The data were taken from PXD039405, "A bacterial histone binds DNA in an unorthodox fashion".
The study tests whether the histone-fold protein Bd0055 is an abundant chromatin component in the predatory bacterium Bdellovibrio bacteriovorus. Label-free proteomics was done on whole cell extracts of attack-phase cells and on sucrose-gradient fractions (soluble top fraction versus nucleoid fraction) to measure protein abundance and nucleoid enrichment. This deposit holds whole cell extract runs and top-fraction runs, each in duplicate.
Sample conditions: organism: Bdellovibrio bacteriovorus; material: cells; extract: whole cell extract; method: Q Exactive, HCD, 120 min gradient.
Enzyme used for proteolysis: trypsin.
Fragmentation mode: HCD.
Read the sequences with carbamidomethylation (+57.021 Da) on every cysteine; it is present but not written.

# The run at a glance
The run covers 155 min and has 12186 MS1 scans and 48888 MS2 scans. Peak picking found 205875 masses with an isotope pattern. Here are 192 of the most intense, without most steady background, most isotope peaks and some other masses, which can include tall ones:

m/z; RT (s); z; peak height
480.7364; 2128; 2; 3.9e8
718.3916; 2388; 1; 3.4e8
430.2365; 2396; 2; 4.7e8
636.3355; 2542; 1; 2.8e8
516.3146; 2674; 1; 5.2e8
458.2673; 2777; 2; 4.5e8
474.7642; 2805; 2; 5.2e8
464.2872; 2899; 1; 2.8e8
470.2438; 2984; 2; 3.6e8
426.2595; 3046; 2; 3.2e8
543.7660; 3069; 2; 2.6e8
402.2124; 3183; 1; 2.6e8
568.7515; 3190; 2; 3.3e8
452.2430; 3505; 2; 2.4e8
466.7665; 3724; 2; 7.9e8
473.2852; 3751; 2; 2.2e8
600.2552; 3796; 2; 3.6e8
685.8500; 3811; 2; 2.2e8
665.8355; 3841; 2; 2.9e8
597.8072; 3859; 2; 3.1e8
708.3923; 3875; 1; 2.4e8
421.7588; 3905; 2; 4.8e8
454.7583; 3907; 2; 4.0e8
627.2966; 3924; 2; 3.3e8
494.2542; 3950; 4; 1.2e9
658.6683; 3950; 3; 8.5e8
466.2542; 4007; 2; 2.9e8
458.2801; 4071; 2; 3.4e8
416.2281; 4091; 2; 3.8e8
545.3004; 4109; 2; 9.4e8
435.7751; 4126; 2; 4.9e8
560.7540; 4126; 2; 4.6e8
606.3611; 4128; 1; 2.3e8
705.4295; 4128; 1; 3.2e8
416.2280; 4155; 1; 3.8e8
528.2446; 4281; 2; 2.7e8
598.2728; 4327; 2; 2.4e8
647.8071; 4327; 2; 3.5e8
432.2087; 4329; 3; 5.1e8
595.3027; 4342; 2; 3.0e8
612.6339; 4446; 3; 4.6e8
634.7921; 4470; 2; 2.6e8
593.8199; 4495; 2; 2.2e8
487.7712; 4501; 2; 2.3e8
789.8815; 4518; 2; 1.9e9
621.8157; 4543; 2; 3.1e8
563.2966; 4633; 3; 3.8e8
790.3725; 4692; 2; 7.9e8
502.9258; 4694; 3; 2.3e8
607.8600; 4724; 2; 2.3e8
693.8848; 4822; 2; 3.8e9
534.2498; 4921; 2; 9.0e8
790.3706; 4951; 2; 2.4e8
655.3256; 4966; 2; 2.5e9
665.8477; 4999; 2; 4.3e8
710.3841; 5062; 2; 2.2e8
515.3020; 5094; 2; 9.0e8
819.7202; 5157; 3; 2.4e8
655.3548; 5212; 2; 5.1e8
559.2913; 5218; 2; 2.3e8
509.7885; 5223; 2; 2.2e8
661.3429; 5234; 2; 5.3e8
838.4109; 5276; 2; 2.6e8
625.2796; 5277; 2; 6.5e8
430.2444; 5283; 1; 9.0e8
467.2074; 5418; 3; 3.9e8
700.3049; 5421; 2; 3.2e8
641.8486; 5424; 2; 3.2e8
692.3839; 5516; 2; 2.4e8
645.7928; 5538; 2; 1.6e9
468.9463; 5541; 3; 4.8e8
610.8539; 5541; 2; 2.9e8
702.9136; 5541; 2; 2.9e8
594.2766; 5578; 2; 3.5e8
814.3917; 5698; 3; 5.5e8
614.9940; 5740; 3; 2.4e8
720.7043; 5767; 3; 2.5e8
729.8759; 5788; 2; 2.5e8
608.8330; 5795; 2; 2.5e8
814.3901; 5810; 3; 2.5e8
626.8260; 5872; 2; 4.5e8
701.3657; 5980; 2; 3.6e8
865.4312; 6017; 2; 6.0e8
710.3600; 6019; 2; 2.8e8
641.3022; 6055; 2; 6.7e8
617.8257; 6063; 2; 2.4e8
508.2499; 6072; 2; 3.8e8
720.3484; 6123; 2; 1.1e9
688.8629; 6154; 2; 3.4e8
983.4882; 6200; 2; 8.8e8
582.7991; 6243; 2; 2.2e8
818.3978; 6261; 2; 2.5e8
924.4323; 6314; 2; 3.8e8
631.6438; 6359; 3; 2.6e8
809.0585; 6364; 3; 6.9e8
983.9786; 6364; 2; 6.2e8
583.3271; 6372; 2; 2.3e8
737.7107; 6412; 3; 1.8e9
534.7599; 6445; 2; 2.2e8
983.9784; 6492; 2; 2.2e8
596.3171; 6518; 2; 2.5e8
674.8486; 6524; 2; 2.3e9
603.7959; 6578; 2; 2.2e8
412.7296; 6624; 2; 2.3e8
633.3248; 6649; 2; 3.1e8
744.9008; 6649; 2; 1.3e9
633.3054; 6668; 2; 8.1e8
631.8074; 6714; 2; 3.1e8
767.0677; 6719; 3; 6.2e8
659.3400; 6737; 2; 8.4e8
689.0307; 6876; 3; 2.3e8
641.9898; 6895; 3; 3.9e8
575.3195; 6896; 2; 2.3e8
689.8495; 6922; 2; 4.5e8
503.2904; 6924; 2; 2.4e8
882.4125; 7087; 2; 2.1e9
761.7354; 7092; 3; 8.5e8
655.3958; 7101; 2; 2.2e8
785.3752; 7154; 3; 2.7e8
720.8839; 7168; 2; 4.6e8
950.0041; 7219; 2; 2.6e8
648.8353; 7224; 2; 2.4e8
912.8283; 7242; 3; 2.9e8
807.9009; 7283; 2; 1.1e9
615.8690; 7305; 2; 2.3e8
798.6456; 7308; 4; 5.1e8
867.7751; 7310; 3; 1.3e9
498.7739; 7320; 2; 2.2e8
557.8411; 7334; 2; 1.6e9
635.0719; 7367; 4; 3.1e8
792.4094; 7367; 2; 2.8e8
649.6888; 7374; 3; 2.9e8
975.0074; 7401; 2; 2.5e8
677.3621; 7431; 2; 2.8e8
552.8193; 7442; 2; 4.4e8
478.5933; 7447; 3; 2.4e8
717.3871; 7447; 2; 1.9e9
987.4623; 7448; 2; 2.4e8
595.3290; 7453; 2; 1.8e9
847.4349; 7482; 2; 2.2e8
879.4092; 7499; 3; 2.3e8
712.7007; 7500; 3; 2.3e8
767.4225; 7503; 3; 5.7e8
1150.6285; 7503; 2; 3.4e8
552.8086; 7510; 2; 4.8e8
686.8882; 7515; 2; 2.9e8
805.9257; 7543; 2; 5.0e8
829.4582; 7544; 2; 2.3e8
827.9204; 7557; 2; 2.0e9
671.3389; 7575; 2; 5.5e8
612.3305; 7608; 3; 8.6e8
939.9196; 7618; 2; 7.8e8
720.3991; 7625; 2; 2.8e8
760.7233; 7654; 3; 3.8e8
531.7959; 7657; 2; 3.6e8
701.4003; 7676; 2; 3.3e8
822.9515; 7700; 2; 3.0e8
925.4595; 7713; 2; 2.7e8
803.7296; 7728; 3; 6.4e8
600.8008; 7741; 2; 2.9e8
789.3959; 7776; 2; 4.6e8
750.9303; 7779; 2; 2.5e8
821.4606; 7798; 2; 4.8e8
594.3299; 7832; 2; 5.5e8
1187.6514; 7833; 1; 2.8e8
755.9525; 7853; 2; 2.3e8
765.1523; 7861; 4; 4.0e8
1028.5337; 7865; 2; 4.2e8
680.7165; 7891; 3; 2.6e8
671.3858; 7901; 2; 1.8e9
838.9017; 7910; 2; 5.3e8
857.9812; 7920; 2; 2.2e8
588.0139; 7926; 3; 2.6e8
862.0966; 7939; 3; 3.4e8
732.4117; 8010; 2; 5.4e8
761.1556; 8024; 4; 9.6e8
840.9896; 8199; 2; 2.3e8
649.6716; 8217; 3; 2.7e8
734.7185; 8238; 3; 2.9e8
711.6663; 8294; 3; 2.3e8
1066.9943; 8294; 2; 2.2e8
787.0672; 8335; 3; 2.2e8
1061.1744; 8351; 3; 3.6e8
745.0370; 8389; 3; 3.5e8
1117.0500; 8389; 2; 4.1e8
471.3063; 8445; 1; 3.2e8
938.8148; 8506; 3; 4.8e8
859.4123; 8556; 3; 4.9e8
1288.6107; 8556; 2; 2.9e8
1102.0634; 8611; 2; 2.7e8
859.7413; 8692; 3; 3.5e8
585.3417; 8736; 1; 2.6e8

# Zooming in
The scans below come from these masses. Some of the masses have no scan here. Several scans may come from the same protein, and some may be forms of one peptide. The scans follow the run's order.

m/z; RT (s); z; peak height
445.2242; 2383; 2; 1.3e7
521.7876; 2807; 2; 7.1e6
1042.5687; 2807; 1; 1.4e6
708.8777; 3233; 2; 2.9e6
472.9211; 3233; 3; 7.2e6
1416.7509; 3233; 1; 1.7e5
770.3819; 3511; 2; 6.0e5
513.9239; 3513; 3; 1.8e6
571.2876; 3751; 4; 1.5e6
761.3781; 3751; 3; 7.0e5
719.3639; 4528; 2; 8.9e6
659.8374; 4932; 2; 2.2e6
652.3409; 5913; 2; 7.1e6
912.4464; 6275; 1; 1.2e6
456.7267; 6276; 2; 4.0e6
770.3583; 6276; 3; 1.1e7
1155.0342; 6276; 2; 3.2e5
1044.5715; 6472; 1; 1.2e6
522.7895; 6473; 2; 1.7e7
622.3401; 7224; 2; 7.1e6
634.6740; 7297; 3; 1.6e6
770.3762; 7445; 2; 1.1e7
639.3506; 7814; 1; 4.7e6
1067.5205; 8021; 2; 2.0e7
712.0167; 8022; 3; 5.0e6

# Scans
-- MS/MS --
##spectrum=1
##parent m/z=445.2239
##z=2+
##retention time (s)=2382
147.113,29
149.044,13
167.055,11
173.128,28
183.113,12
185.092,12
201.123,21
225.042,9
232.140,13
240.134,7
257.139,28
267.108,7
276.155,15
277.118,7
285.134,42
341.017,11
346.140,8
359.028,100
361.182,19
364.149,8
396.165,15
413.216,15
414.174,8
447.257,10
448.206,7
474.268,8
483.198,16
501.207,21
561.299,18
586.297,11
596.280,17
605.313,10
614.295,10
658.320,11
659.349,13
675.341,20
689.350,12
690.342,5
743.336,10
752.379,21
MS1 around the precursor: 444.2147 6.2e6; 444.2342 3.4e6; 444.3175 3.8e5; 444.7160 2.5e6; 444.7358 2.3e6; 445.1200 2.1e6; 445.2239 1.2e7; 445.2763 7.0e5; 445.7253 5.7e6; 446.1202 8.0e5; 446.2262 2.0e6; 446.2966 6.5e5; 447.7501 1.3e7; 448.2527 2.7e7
Marked peaks: 147.113: y1 +K | 276.155: y2 +E | 605.313: y5 +ESI | 752.379: y6 +F | 285.134: b2 +HF | 414.174: b3 +E | 501.207: b4 +S | 614.295: b5 +I | 743.336: b6 +E | 396.165: b3-H2O | 483.198: b4-H2O | 596.280: b5-H2O | 257.139: a2 | 586.297: a5 | 346.140: int(FES-H2O) | 364.149: int(FES)
Matches:
1. HFESIEK, probability 0.99
Another precursor seems to contribute: DPNSIEGR/2 at m/z 444.21, with 232.140: y2 | 361.182: y3 | 474.268: y4 | 561.299: y5 | 675.341: y6

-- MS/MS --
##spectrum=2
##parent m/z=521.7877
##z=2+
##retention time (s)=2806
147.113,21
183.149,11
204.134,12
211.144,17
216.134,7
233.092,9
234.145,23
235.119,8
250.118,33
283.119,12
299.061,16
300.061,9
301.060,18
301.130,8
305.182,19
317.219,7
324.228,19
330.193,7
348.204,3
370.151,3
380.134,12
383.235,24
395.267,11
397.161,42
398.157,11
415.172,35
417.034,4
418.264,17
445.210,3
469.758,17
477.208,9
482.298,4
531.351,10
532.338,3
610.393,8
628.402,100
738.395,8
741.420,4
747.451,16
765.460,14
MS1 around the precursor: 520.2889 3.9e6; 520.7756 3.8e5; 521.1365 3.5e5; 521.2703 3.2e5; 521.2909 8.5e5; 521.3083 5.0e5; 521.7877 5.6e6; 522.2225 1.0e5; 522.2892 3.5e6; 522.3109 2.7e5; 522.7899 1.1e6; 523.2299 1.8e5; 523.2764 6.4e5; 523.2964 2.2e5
Marked peaks: 147.113: y1 +K | 234.145: y2 +S | 305.182: y3 +A | 418.264: y4 +L | 531.351: y5 +I | 628.402: y6 +P | 765.460: y7 +H | 383.235: y7++ | 415.172: b3 +NYH | 738.395: b6 +PIL | 216.134: y2-H2O | 610.393: y6-H2O | 747.451: y7-H2O | 397.161: b3-H2O | 250.118: a2 | 183.149: int(PI-CO) | 211.144: int(PI) | 235.119: int(HP) | 301.130: int(YH) | 324.228: int(PIL) | 348.204: int(HPI) | 395.267: int(PILA) | 482.298: int(PILAS)
Matches:
1. NYHPILASK, probability 0.99

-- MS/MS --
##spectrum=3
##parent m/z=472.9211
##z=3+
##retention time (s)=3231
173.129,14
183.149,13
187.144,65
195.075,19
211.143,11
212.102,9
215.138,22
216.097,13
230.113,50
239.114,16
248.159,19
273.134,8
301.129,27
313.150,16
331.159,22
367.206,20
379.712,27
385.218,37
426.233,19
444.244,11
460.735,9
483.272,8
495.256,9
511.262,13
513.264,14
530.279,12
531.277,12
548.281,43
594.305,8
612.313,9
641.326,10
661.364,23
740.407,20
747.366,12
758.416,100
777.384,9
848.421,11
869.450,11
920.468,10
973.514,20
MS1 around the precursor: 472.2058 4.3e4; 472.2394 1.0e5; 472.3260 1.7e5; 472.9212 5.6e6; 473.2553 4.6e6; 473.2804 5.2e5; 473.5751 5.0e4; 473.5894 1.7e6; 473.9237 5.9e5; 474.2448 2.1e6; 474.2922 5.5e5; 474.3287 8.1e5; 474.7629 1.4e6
Marked peaks: 248.159: y2 +TK | 385.218: y3 +H | 548.281: y4 +Y | 661.364: y5 +L | 758.416: y6 +P | 379.712: y6++ | 973.514: y8 +SQ | 230.113: b2 +TQ | 331.159: b3 +T | 444.244: b4 +L | 531.277: b5 +S | 367.206: y3-H2O | 740.407: y6-H2O | 869.450: y7-NH3 | 212.102: b2-H2O | 313.150: b3-H2O | 426.233: b4-H2O | 513.264: b5-H2O | 641.326: b6-H2O | 183.149: int(PL-CO) | 187.144: int(TL-CO) | 211.143: int(PL) | 215.138: int(TL) | 216.097: int(SQ) | 239.114: int(HT) | 273.134: int(YH-CO) | 301.129: int(YH) | 511.262: int(PLYH) | 612.313: int(PLYHT)
Matches:
1. TQTLSQPLYHTK, probability 0.99

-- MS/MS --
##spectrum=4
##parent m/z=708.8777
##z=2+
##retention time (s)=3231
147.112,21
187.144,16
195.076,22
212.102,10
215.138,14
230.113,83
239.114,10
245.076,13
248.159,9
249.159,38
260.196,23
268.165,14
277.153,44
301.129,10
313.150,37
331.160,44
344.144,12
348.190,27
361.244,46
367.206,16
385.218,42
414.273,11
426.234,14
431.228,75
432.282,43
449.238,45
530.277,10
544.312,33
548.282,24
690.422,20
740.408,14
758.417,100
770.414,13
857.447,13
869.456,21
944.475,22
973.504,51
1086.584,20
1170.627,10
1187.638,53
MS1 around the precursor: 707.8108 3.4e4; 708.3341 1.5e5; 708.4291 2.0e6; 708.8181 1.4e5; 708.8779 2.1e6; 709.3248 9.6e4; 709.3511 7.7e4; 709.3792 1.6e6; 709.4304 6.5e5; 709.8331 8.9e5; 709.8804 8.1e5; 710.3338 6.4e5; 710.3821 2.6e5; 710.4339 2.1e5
Same neutral mass as scan 3, at another charge and at about the same time. The peaks in common include that scan's b2, b3, y2, y3, y4, y6 and y8.
Marked peaks: 147.112: y1 +K | 248.159: y2 +T | 385.218: y3 +H | 548.282: y4 +Y | 758.417: y6 +PL | 973.504: y8 +SQ | 1086.584: y9 +L | 1187.638: y10 +T | 230.113: b2 +TQ | 331.160: b3 +T | 367.206: y3-H2O | 740.408: y6-H2O | 212.102: b2-H2O | 313.150: b3-H2O | 426.234: b4-H2O | 187.144: int(TL-CO) | 215.138: int(TL) | 239.114: int(HT) | 249.159: int(LY-CO) | 277.153: int(LY) | 301.129: int(YH)
Matches:
1. TQTLSQPLYHTK, probability 0.99
Another precursor seems to contribute: EDVMSSGGGAAPAAAK/2 at m/z 709.83, with 245.076: b2 | 344.144: b3 | 770.414: y10 | 857.447: y11 | 944.475: y12

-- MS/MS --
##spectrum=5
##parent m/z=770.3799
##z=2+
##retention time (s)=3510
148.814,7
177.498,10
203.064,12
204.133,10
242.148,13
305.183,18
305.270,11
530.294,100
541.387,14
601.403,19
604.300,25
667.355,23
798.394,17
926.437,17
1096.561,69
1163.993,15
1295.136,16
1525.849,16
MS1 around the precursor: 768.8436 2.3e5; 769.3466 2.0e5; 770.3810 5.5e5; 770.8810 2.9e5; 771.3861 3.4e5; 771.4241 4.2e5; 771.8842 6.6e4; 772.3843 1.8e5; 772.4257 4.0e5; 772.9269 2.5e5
Marked peaks: 204.133: y2 +GK | 305.183: y3 +T | 530.294: y5 +PQ | 667.355: y6 +H | 798.394: y7 +M | 926.437: y8 +Q | 1096.561: y10 +GL | 203.064: b2 +SD | 604.300: y11-NH3++ | 242.148: int(IQ)
Matches:
1. SDIQGLQMHPQTGK, probability 0.99

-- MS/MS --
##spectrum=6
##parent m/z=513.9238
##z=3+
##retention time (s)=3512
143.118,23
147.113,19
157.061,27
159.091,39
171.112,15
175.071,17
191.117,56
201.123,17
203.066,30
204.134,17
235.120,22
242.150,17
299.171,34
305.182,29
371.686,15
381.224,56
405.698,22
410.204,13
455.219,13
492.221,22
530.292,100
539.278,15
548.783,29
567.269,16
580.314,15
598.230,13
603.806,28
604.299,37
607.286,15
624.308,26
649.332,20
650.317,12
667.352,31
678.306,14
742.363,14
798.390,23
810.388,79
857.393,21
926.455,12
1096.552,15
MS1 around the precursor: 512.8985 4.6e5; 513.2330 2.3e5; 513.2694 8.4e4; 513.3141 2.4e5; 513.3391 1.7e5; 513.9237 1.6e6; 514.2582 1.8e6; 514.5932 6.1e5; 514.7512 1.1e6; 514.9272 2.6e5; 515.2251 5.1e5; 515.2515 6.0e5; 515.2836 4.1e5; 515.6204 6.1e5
Same neutral mass as scan 5, at another charge and at about the same time. Recurring here: scan 5's b2, y2, y3, y5, y6, y7, y8 and y10.
Marked peaks: 147.113: y1 +K | 204.134: y2 +G | 305.182: y3 +T | 530.292: y5 +PQ | 667.352: y6 +H | 798.390: y7 +M | 926.455: y8 +Q | 1096.552: y10 +GL | 548.783: y10++ | 203.066: b2 +SD | 742.363: b7 | 650.317: y6-NH3 | 455.219: y8-NH3++ | 603.806: y11-H2O++ | 604.299: y11-NH3++ | 175.071: a2 | 143.118: int(GL-CO) | 171.112: int(GL) | 235.120: int(HP) | 242.150: int(IQ) | 299.171: int(IQG)
Matches:
1. SDIQGLQMHPQTGK, probability 0.99

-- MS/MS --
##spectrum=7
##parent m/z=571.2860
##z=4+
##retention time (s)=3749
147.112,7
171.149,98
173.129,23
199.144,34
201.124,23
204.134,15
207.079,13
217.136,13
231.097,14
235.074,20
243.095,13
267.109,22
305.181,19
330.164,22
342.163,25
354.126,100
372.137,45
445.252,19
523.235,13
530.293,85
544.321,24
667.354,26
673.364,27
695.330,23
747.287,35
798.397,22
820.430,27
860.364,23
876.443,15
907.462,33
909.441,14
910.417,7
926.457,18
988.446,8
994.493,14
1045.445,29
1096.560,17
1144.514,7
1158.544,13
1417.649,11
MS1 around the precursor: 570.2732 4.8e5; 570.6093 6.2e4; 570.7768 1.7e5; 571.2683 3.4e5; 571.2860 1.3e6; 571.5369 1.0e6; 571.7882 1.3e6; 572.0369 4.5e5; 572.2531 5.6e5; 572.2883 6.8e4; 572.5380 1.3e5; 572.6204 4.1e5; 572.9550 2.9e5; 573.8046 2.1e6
Against scan 6, the neutral mass is about 742.37 Da heavier. Recurring here: that scan's y1, y2, y3, y5, y6, y7, y8 and y10.
Marked peaks: 147.112: y1 +K | 204.134: y2 +G | 305.181: y3 +T | 530.293: y5 +PQ | 667.354: y6 +H | 798.397: y7 +M | 926.457: y8 +Q | 1096.560: y10 +GL | 695.330: y19+++ | 199.144: b2 +VV | 171.149: a2
Matches:
1. VVASDDRSDIQGLQMHPQTGK, probability 0.90

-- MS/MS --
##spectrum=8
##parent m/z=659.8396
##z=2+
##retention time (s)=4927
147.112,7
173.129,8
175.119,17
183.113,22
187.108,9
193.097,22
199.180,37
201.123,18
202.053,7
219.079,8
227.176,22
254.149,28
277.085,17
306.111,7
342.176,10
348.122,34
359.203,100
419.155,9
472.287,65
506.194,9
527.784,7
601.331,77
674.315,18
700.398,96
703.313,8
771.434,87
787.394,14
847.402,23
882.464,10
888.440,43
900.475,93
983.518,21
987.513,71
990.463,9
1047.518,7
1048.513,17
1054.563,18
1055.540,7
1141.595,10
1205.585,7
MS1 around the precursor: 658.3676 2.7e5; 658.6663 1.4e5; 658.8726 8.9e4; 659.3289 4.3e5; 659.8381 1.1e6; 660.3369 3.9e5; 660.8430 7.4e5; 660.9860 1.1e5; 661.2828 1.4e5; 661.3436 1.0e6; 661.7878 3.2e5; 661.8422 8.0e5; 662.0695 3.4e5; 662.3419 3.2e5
Marked peaks: 175.119: y1 +R | 359.203: y3 +PS | 472.287: y4 +I | 601.331: y5 +E | 700.398: y6 +V | 771.434: y7 +A | 900.475: y8 +E | 1047.518: y9 +M[+15.9949] | 1205.585: y11 +SA | 201.123: b2 +LS | 342.176: y3-NH3 | 882.464: y8-H2O | 983.518: y9-CH4SO | 183.113: b2-H2O | 254.149: b3-H2O | 173.129: a2 | 219.079: int(AM[+15.9949]) | 277.085: int(M[+15.9949]E) | 306.111: int(SAM[+15.9949]) | 348.122: int(AM[+15.9949]E) | 419.155: int(AM[+15.9949]EA)
Matches:
1. LSAM[+15.9949]EAVEIPSR, probability 0.99

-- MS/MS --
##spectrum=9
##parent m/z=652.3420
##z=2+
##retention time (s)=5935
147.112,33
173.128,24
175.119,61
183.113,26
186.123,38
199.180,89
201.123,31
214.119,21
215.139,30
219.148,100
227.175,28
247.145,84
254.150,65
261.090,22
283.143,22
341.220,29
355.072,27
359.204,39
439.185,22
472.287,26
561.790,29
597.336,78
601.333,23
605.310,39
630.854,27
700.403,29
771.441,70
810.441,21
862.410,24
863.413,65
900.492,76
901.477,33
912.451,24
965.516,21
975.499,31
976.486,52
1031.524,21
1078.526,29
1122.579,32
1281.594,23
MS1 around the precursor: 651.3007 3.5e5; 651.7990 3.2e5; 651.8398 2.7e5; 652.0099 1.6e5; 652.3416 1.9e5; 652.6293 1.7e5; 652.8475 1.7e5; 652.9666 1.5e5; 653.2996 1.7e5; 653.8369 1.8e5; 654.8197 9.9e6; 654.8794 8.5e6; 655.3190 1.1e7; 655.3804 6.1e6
Marked peaks: 175.119: y1 +R | 359.204: y3 +PS | 472.287: y4 +I | 601.333: y5 +E | 700.403: y6 +V | 771.441: y7 +A | 900.492: y8 +E | 1031.524: y9 +M | 201.123: b2 +LS | 183.113: b2-H2O | 254.150: b3-H2O | 173.128: a2
Matches:
1. LSAMEAVEIPSR isolated at M+1, probability 0.99

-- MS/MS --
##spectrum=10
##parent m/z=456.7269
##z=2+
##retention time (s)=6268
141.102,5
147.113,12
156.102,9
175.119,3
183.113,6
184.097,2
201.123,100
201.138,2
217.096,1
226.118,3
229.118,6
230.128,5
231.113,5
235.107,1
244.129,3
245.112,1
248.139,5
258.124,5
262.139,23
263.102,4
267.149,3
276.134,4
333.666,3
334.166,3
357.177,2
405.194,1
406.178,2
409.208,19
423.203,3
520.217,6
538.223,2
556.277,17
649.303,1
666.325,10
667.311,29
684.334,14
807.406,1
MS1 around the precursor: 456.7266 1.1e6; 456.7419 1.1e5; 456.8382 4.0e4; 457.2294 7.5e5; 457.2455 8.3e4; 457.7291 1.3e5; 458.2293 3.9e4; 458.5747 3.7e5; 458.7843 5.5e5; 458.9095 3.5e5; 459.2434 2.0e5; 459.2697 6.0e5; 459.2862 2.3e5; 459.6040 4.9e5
Marked peaks: 147.113: y1 +K | 262.139: y2 +D | 409.208: y3 +F | 556.277: y4 +F | 684.334: y5 +Q | 229.118: b2 +DI | 357.177: b3 +Q | 244.129: y2-H2O | 245.112: y2-NH3 | 666.325: y5-H2O | 667.311: y5-NH3 | 333.666: y5-H2O++ | 201.123: a2 | 235.107: int(FD-CO) | 248.139: int(QF-CO) | 263.102: int(FD) | 276.134: int(QF) | 423.203: int(QFF)
Matches:
1. DIQFFDK, probability 0.99

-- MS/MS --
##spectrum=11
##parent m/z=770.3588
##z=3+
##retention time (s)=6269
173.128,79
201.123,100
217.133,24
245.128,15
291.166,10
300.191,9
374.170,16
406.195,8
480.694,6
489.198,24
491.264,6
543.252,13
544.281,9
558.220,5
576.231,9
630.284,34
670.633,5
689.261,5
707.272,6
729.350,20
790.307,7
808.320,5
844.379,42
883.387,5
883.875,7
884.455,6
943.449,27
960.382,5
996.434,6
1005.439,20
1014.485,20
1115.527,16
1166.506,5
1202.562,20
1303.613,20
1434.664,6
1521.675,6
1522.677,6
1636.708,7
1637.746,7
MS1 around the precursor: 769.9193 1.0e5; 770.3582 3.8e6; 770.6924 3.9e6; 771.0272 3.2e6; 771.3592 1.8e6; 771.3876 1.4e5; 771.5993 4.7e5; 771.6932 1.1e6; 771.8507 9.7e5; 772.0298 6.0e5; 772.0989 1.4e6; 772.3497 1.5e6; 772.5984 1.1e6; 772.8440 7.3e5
Marked peaks: 291.166: y3 +GSK | 406.195: y4 +D | 543.252: y5 +H | 630.284: y6 +S | 729.350: y7 +V | 844.379: y8 +D | 943.449: y9 +V | 1014.485: y10 +A | 1115.527: y11 +T | 1202.562: y12 +S | 1303.613: y13 +T | 1434.664: y14 +M | 1521.675: y15 +S | 1636.708: y16 +D | 883.387: y17++ +E | 1005.439: y19++ +PF | 670.633: y19+++ | 201.123: b2 +TV | 300.191: b3 +V | 996.434: y19-H2O++ | 173.128: a2 | 217.133: int(PF-CO) | 245.128: int(PF) | 374.170: int(PFE) | 489.198: int(PFED) | 576.231: int(PFEDS) | 707.272: int(PFEDSM) | 1522.677: y15 13C
Matches:
1. TVVPFEDSMTSTAVDVSHDGSK, probability 0.99

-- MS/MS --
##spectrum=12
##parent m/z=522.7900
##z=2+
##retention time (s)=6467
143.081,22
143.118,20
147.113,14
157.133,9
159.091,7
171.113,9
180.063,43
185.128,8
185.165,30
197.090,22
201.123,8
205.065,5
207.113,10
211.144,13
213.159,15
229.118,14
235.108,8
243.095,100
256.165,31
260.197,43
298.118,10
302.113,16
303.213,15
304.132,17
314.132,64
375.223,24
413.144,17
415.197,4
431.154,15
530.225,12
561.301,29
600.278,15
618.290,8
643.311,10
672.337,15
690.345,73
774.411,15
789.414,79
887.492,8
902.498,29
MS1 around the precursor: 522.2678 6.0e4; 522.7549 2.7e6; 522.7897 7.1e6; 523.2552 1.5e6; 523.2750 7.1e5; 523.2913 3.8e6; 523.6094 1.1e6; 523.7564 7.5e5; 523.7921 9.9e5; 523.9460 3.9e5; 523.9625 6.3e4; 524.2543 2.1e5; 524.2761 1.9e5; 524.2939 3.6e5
Marked peaks: 147.113: y1 +K | 260.197: y2 +L | 375.223: y3 +D | 561.301: y4 +W | 690.345: y5 +E | 789.414: y6 +V | 902.498: y7 +L | 143.081: b2 +AA | 256.165: b3 +L | 672.337: y5-H2O | 157.133: int(AL-CO) | 185.128: int(AL) | 185.165: int(LV-CO) | 201.123: int(VE-CO) | 213.159: int(LV) | 229.118: int(VE) | 302.113: int(WD) | 413.144: int(EWD-H2O) | 415.197: int(VEW) | 431.154: int(EWD) | 530.225: int(VEWD) | 159.091: Imm-W
Matches:
1. AALVEWDLK, probability 0.99

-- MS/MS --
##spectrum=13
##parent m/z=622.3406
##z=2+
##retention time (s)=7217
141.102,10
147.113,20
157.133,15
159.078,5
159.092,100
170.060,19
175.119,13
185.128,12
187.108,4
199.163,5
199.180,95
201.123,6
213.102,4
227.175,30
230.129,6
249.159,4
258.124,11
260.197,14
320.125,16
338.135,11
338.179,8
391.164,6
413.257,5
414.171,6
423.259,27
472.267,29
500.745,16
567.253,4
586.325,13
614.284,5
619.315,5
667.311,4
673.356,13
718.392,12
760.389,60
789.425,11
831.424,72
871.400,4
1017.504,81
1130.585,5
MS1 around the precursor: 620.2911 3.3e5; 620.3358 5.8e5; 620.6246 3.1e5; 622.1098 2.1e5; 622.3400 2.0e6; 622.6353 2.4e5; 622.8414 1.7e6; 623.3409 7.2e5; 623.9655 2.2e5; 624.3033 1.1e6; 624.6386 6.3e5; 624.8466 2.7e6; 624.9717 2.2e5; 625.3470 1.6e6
Marked peaks: 147.113: y1 +K | 260.197: y2 +L | 423.259: y3 +Y | 586.325: y4 +Y | 673.356: y5 +S | 760.389: y6 +S | 831.424: y7 +A | 1017.504: y8 +W | 1130.585: y9 +L | 227.175: b2 +LL | 413.257: b3 +W | 500.745: y8-NH3++ | 199.180: a2 | 230.129: int(WA-CO) | 258.124: int(WA) | 320.125: int(SSY-H2O) | 338.135: int(SSY) | 159.092: Imm-W
Matches:
1. LLWASSYYLK, probability 0.99

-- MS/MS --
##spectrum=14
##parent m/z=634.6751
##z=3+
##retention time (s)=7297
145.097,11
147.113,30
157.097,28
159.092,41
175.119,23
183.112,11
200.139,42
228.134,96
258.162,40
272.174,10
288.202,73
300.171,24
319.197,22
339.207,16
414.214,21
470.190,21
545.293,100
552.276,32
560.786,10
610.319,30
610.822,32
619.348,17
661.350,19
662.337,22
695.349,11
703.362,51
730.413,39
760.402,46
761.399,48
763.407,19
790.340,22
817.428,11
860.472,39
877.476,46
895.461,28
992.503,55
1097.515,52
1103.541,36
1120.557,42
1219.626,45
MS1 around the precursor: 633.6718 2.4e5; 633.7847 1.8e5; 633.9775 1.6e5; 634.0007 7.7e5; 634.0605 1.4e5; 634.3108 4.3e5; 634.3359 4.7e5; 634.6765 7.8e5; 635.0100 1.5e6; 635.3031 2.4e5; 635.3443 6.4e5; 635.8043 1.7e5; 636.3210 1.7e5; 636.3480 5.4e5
Marked peaks: 147.113: y1 +K | 319.197: y3 +TA | 545.293: y5 +PE | 730.413: y7 +GK | 877.476: y8 +F | 992.503: y9 +D | 1120.557: y10 +Q | 560.786: y10++ | 1219.626: y11 +V | 610.319: y11++ | 703.362: y12++ +W | 157.097: b2 +GV | 200.139: y2-H2O | 1103.541: y10-NH3 | 552.276: y10-NH3++ | 228.134: int(LN) | 272.174: int(IW-CO) | 300.171: int(IW) | 414.214: int(NIW) | 159.092: Imm-W | 610.822: y11++ 13C
Matches:
1. GVLNIWVQDFGKPETAK, probability 0.99

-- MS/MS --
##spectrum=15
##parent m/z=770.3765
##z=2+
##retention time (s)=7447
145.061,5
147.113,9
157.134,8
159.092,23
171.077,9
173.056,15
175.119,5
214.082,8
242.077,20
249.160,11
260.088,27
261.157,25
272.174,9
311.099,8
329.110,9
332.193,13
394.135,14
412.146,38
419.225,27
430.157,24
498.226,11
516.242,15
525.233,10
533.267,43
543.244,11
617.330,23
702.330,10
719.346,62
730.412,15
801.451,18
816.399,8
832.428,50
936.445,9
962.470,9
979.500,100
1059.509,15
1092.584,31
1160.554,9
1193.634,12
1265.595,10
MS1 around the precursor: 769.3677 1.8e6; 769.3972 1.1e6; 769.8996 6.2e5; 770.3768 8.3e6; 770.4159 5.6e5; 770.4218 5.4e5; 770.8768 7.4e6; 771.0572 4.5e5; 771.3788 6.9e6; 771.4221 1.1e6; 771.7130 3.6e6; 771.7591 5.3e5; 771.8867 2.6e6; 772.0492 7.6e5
Marked peaks: 147.113: y1 +K | 261.157: y2 +N | 332.193: y3 +A | 419.225: y4 +S | 533.267: y5 +N | 719.346: y6 +W | 832.428: y7 +L | 979.500: y8 +F | 1092.584: y9 +I | 1193.634: y10 +T | 173.056: b2 +DG | 260.088: b3 +S | 516.242: y5-NH3 | 962.470: y8-NH3 | 242.077: b3-H2O | 329.110: b4-H2O | 430.157: b5-H2O | 543.244: b6-H2O | 145.061: a2 | 159.092: Imm-W
Matches:
1. DGSSTIFLWNSANK, probability 0.99

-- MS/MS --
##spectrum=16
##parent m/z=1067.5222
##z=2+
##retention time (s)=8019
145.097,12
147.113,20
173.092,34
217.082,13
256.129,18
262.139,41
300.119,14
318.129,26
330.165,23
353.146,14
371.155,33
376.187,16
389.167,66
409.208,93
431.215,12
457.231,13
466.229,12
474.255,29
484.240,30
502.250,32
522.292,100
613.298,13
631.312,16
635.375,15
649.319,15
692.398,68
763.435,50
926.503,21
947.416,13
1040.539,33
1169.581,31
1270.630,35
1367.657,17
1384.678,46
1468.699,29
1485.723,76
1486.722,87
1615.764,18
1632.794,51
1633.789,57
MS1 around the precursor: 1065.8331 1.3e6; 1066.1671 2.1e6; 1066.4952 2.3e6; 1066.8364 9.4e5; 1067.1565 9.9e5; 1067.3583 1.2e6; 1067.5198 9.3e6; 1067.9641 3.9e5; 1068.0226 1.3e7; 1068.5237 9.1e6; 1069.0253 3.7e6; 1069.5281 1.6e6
Marked peaks: 147.113: y1 +K | 262.139: y2 +D | 409.208: y3 +F | 522.292: y4 +I | 635.375: y5 +I | 692.398: y6 +G | 763.435: y7 +A | 926.503: y8 +Y | 1040.539: y9 +N | 1169.581: y10 +E | 1270.630: y11 +T | 1384.678: y12 +N | 1485.723: y13 +T | 1632.794: y14 +F | 173.092: b2 +AT | 389.167: b4 +TD | 502.250: b5 +L | 649.319: b6 +F | 1367.657: y12-NH3 | 1468.699: y13-NH3 | 1615.764: y14-NH3 | 256.129: b3-H2O | 371.155: b4-H2O | 484.240: b5-H2O | 631.312: b6-H2O | 145.097: a2 | 474.255: a5 | 217.082: int(TD) | 300.119: int(TTD-H2O) | 318.129: int(TTD) | 330.165: int(TDL) | 376.187: int(DLF) | 431.215: int(TTDL) | 1486.722: y13 13C | 1633.789: y14 13C
Matches:
1. ATTDLFTNTENYAGIIFDK, probability 0.99

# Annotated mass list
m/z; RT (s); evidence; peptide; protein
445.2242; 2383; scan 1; HFESIEK; Dipeptidyl anminopeptidase (Q6MK90)
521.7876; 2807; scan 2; NYHPILASK; Dipeptidyl anminopeptidase (Q6MK90)
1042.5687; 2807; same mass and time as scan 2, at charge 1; NYHPILASK; Dipeptidyl anminopeptidase (Q6MK90)
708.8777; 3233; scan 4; TQTLSQPLYHTK; Dipeptidyl anminopeptidase (Q6MK90)
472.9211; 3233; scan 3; TQTLSQPLYHTK; Dipeptidyl anminopeptidase (Q6MK90)
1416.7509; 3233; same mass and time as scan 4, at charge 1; TQTLSQPLYHTK; Dipeptidyl anminopeptidase (Q6MK90)
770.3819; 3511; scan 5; SDIQGLQMHPQTGK; Dipeptidyl anminopeptidase (Q6MK90)
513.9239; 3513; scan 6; SDIQGLQMHPQTGK; Dipeptidyl anminopeptidase (Q6MK90)
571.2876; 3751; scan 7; VVASDDRSDIQGLQMHPQTGK; Dipeptidyl anminopeptidase (Q6MK90)
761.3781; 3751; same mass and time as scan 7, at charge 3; VVASDDRSDIQGLQMHPQTGK; Dipeptidyl anminopeptidase (Q6MK90)
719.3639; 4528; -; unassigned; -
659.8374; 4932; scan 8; LSAM[+15.9949]EAVEIPSR; Dipeptidyl anminopeptidase (Q6MK90)
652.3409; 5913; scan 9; LSAMEAVEIPSR isolated at M+1; Dipeptidyl anminopeptidase (Q6MK90)
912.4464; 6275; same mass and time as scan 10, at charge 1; DIQFFDK; Dipeptidyl anminopeptidase (Q6MK90)
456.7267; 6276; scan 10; DIQFFDK; Dipeptidyl anminopeptidase (Q6MK90)
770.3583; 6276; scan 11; TVVPFEDSMTSTAVDVSHDGSK; Dipeptidyl anminopeptidase (Q6MK90)
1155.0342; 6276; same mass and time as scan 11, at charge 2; TVVPFEDSMTSTAVDVSHDGSK; Dipeptidyl anminopeptidase (Q6MK90)
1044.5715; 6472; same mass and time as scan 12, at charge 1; AALVEWDLK; Dipeptidyl anminopeptidase (Q6MK90)
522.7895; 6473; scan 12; AALVEWDLK; Dipeptidyl anminopeptidase (Q6MK90)
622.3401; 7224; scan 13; LLWASSYYLK; Dipeptidyl anminopeptidase (Q6MK90)
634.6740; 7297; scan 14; GVLNIWVQDFGKPETAK; Dipeptidyl anminopeptidase (Q6MK90)
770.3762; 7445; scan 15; DGSSTIFLWNSANK; Dipeptidyl anminopeptidase (Q6MK90)
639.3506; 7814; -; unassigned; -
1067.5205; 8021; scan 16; ATTDLFTNTENYAGIIFDK; Dipeptidyl anminopeptidase (Q6MK90)
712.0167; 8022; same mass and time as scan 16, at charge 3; ATTDLFTNTENYAGIIFDK; Dipeptidyl anminopeptidase (Q6MK90)

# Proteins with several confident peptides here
- Scans 1, 2, 3, 4, 5, 6, 7, 8, 9, 10, 11, 12, 13, 14, 15 and 16: 13 peptides of Dipeptidyl anminopeptidase (Bd2519, Q6MK90). These scans cover residues 65-81, 174-201, 205-218, 224-245, 257-265, 271-301, 303-309, 314-320, 358-369 and 378-389 of its 659 residues.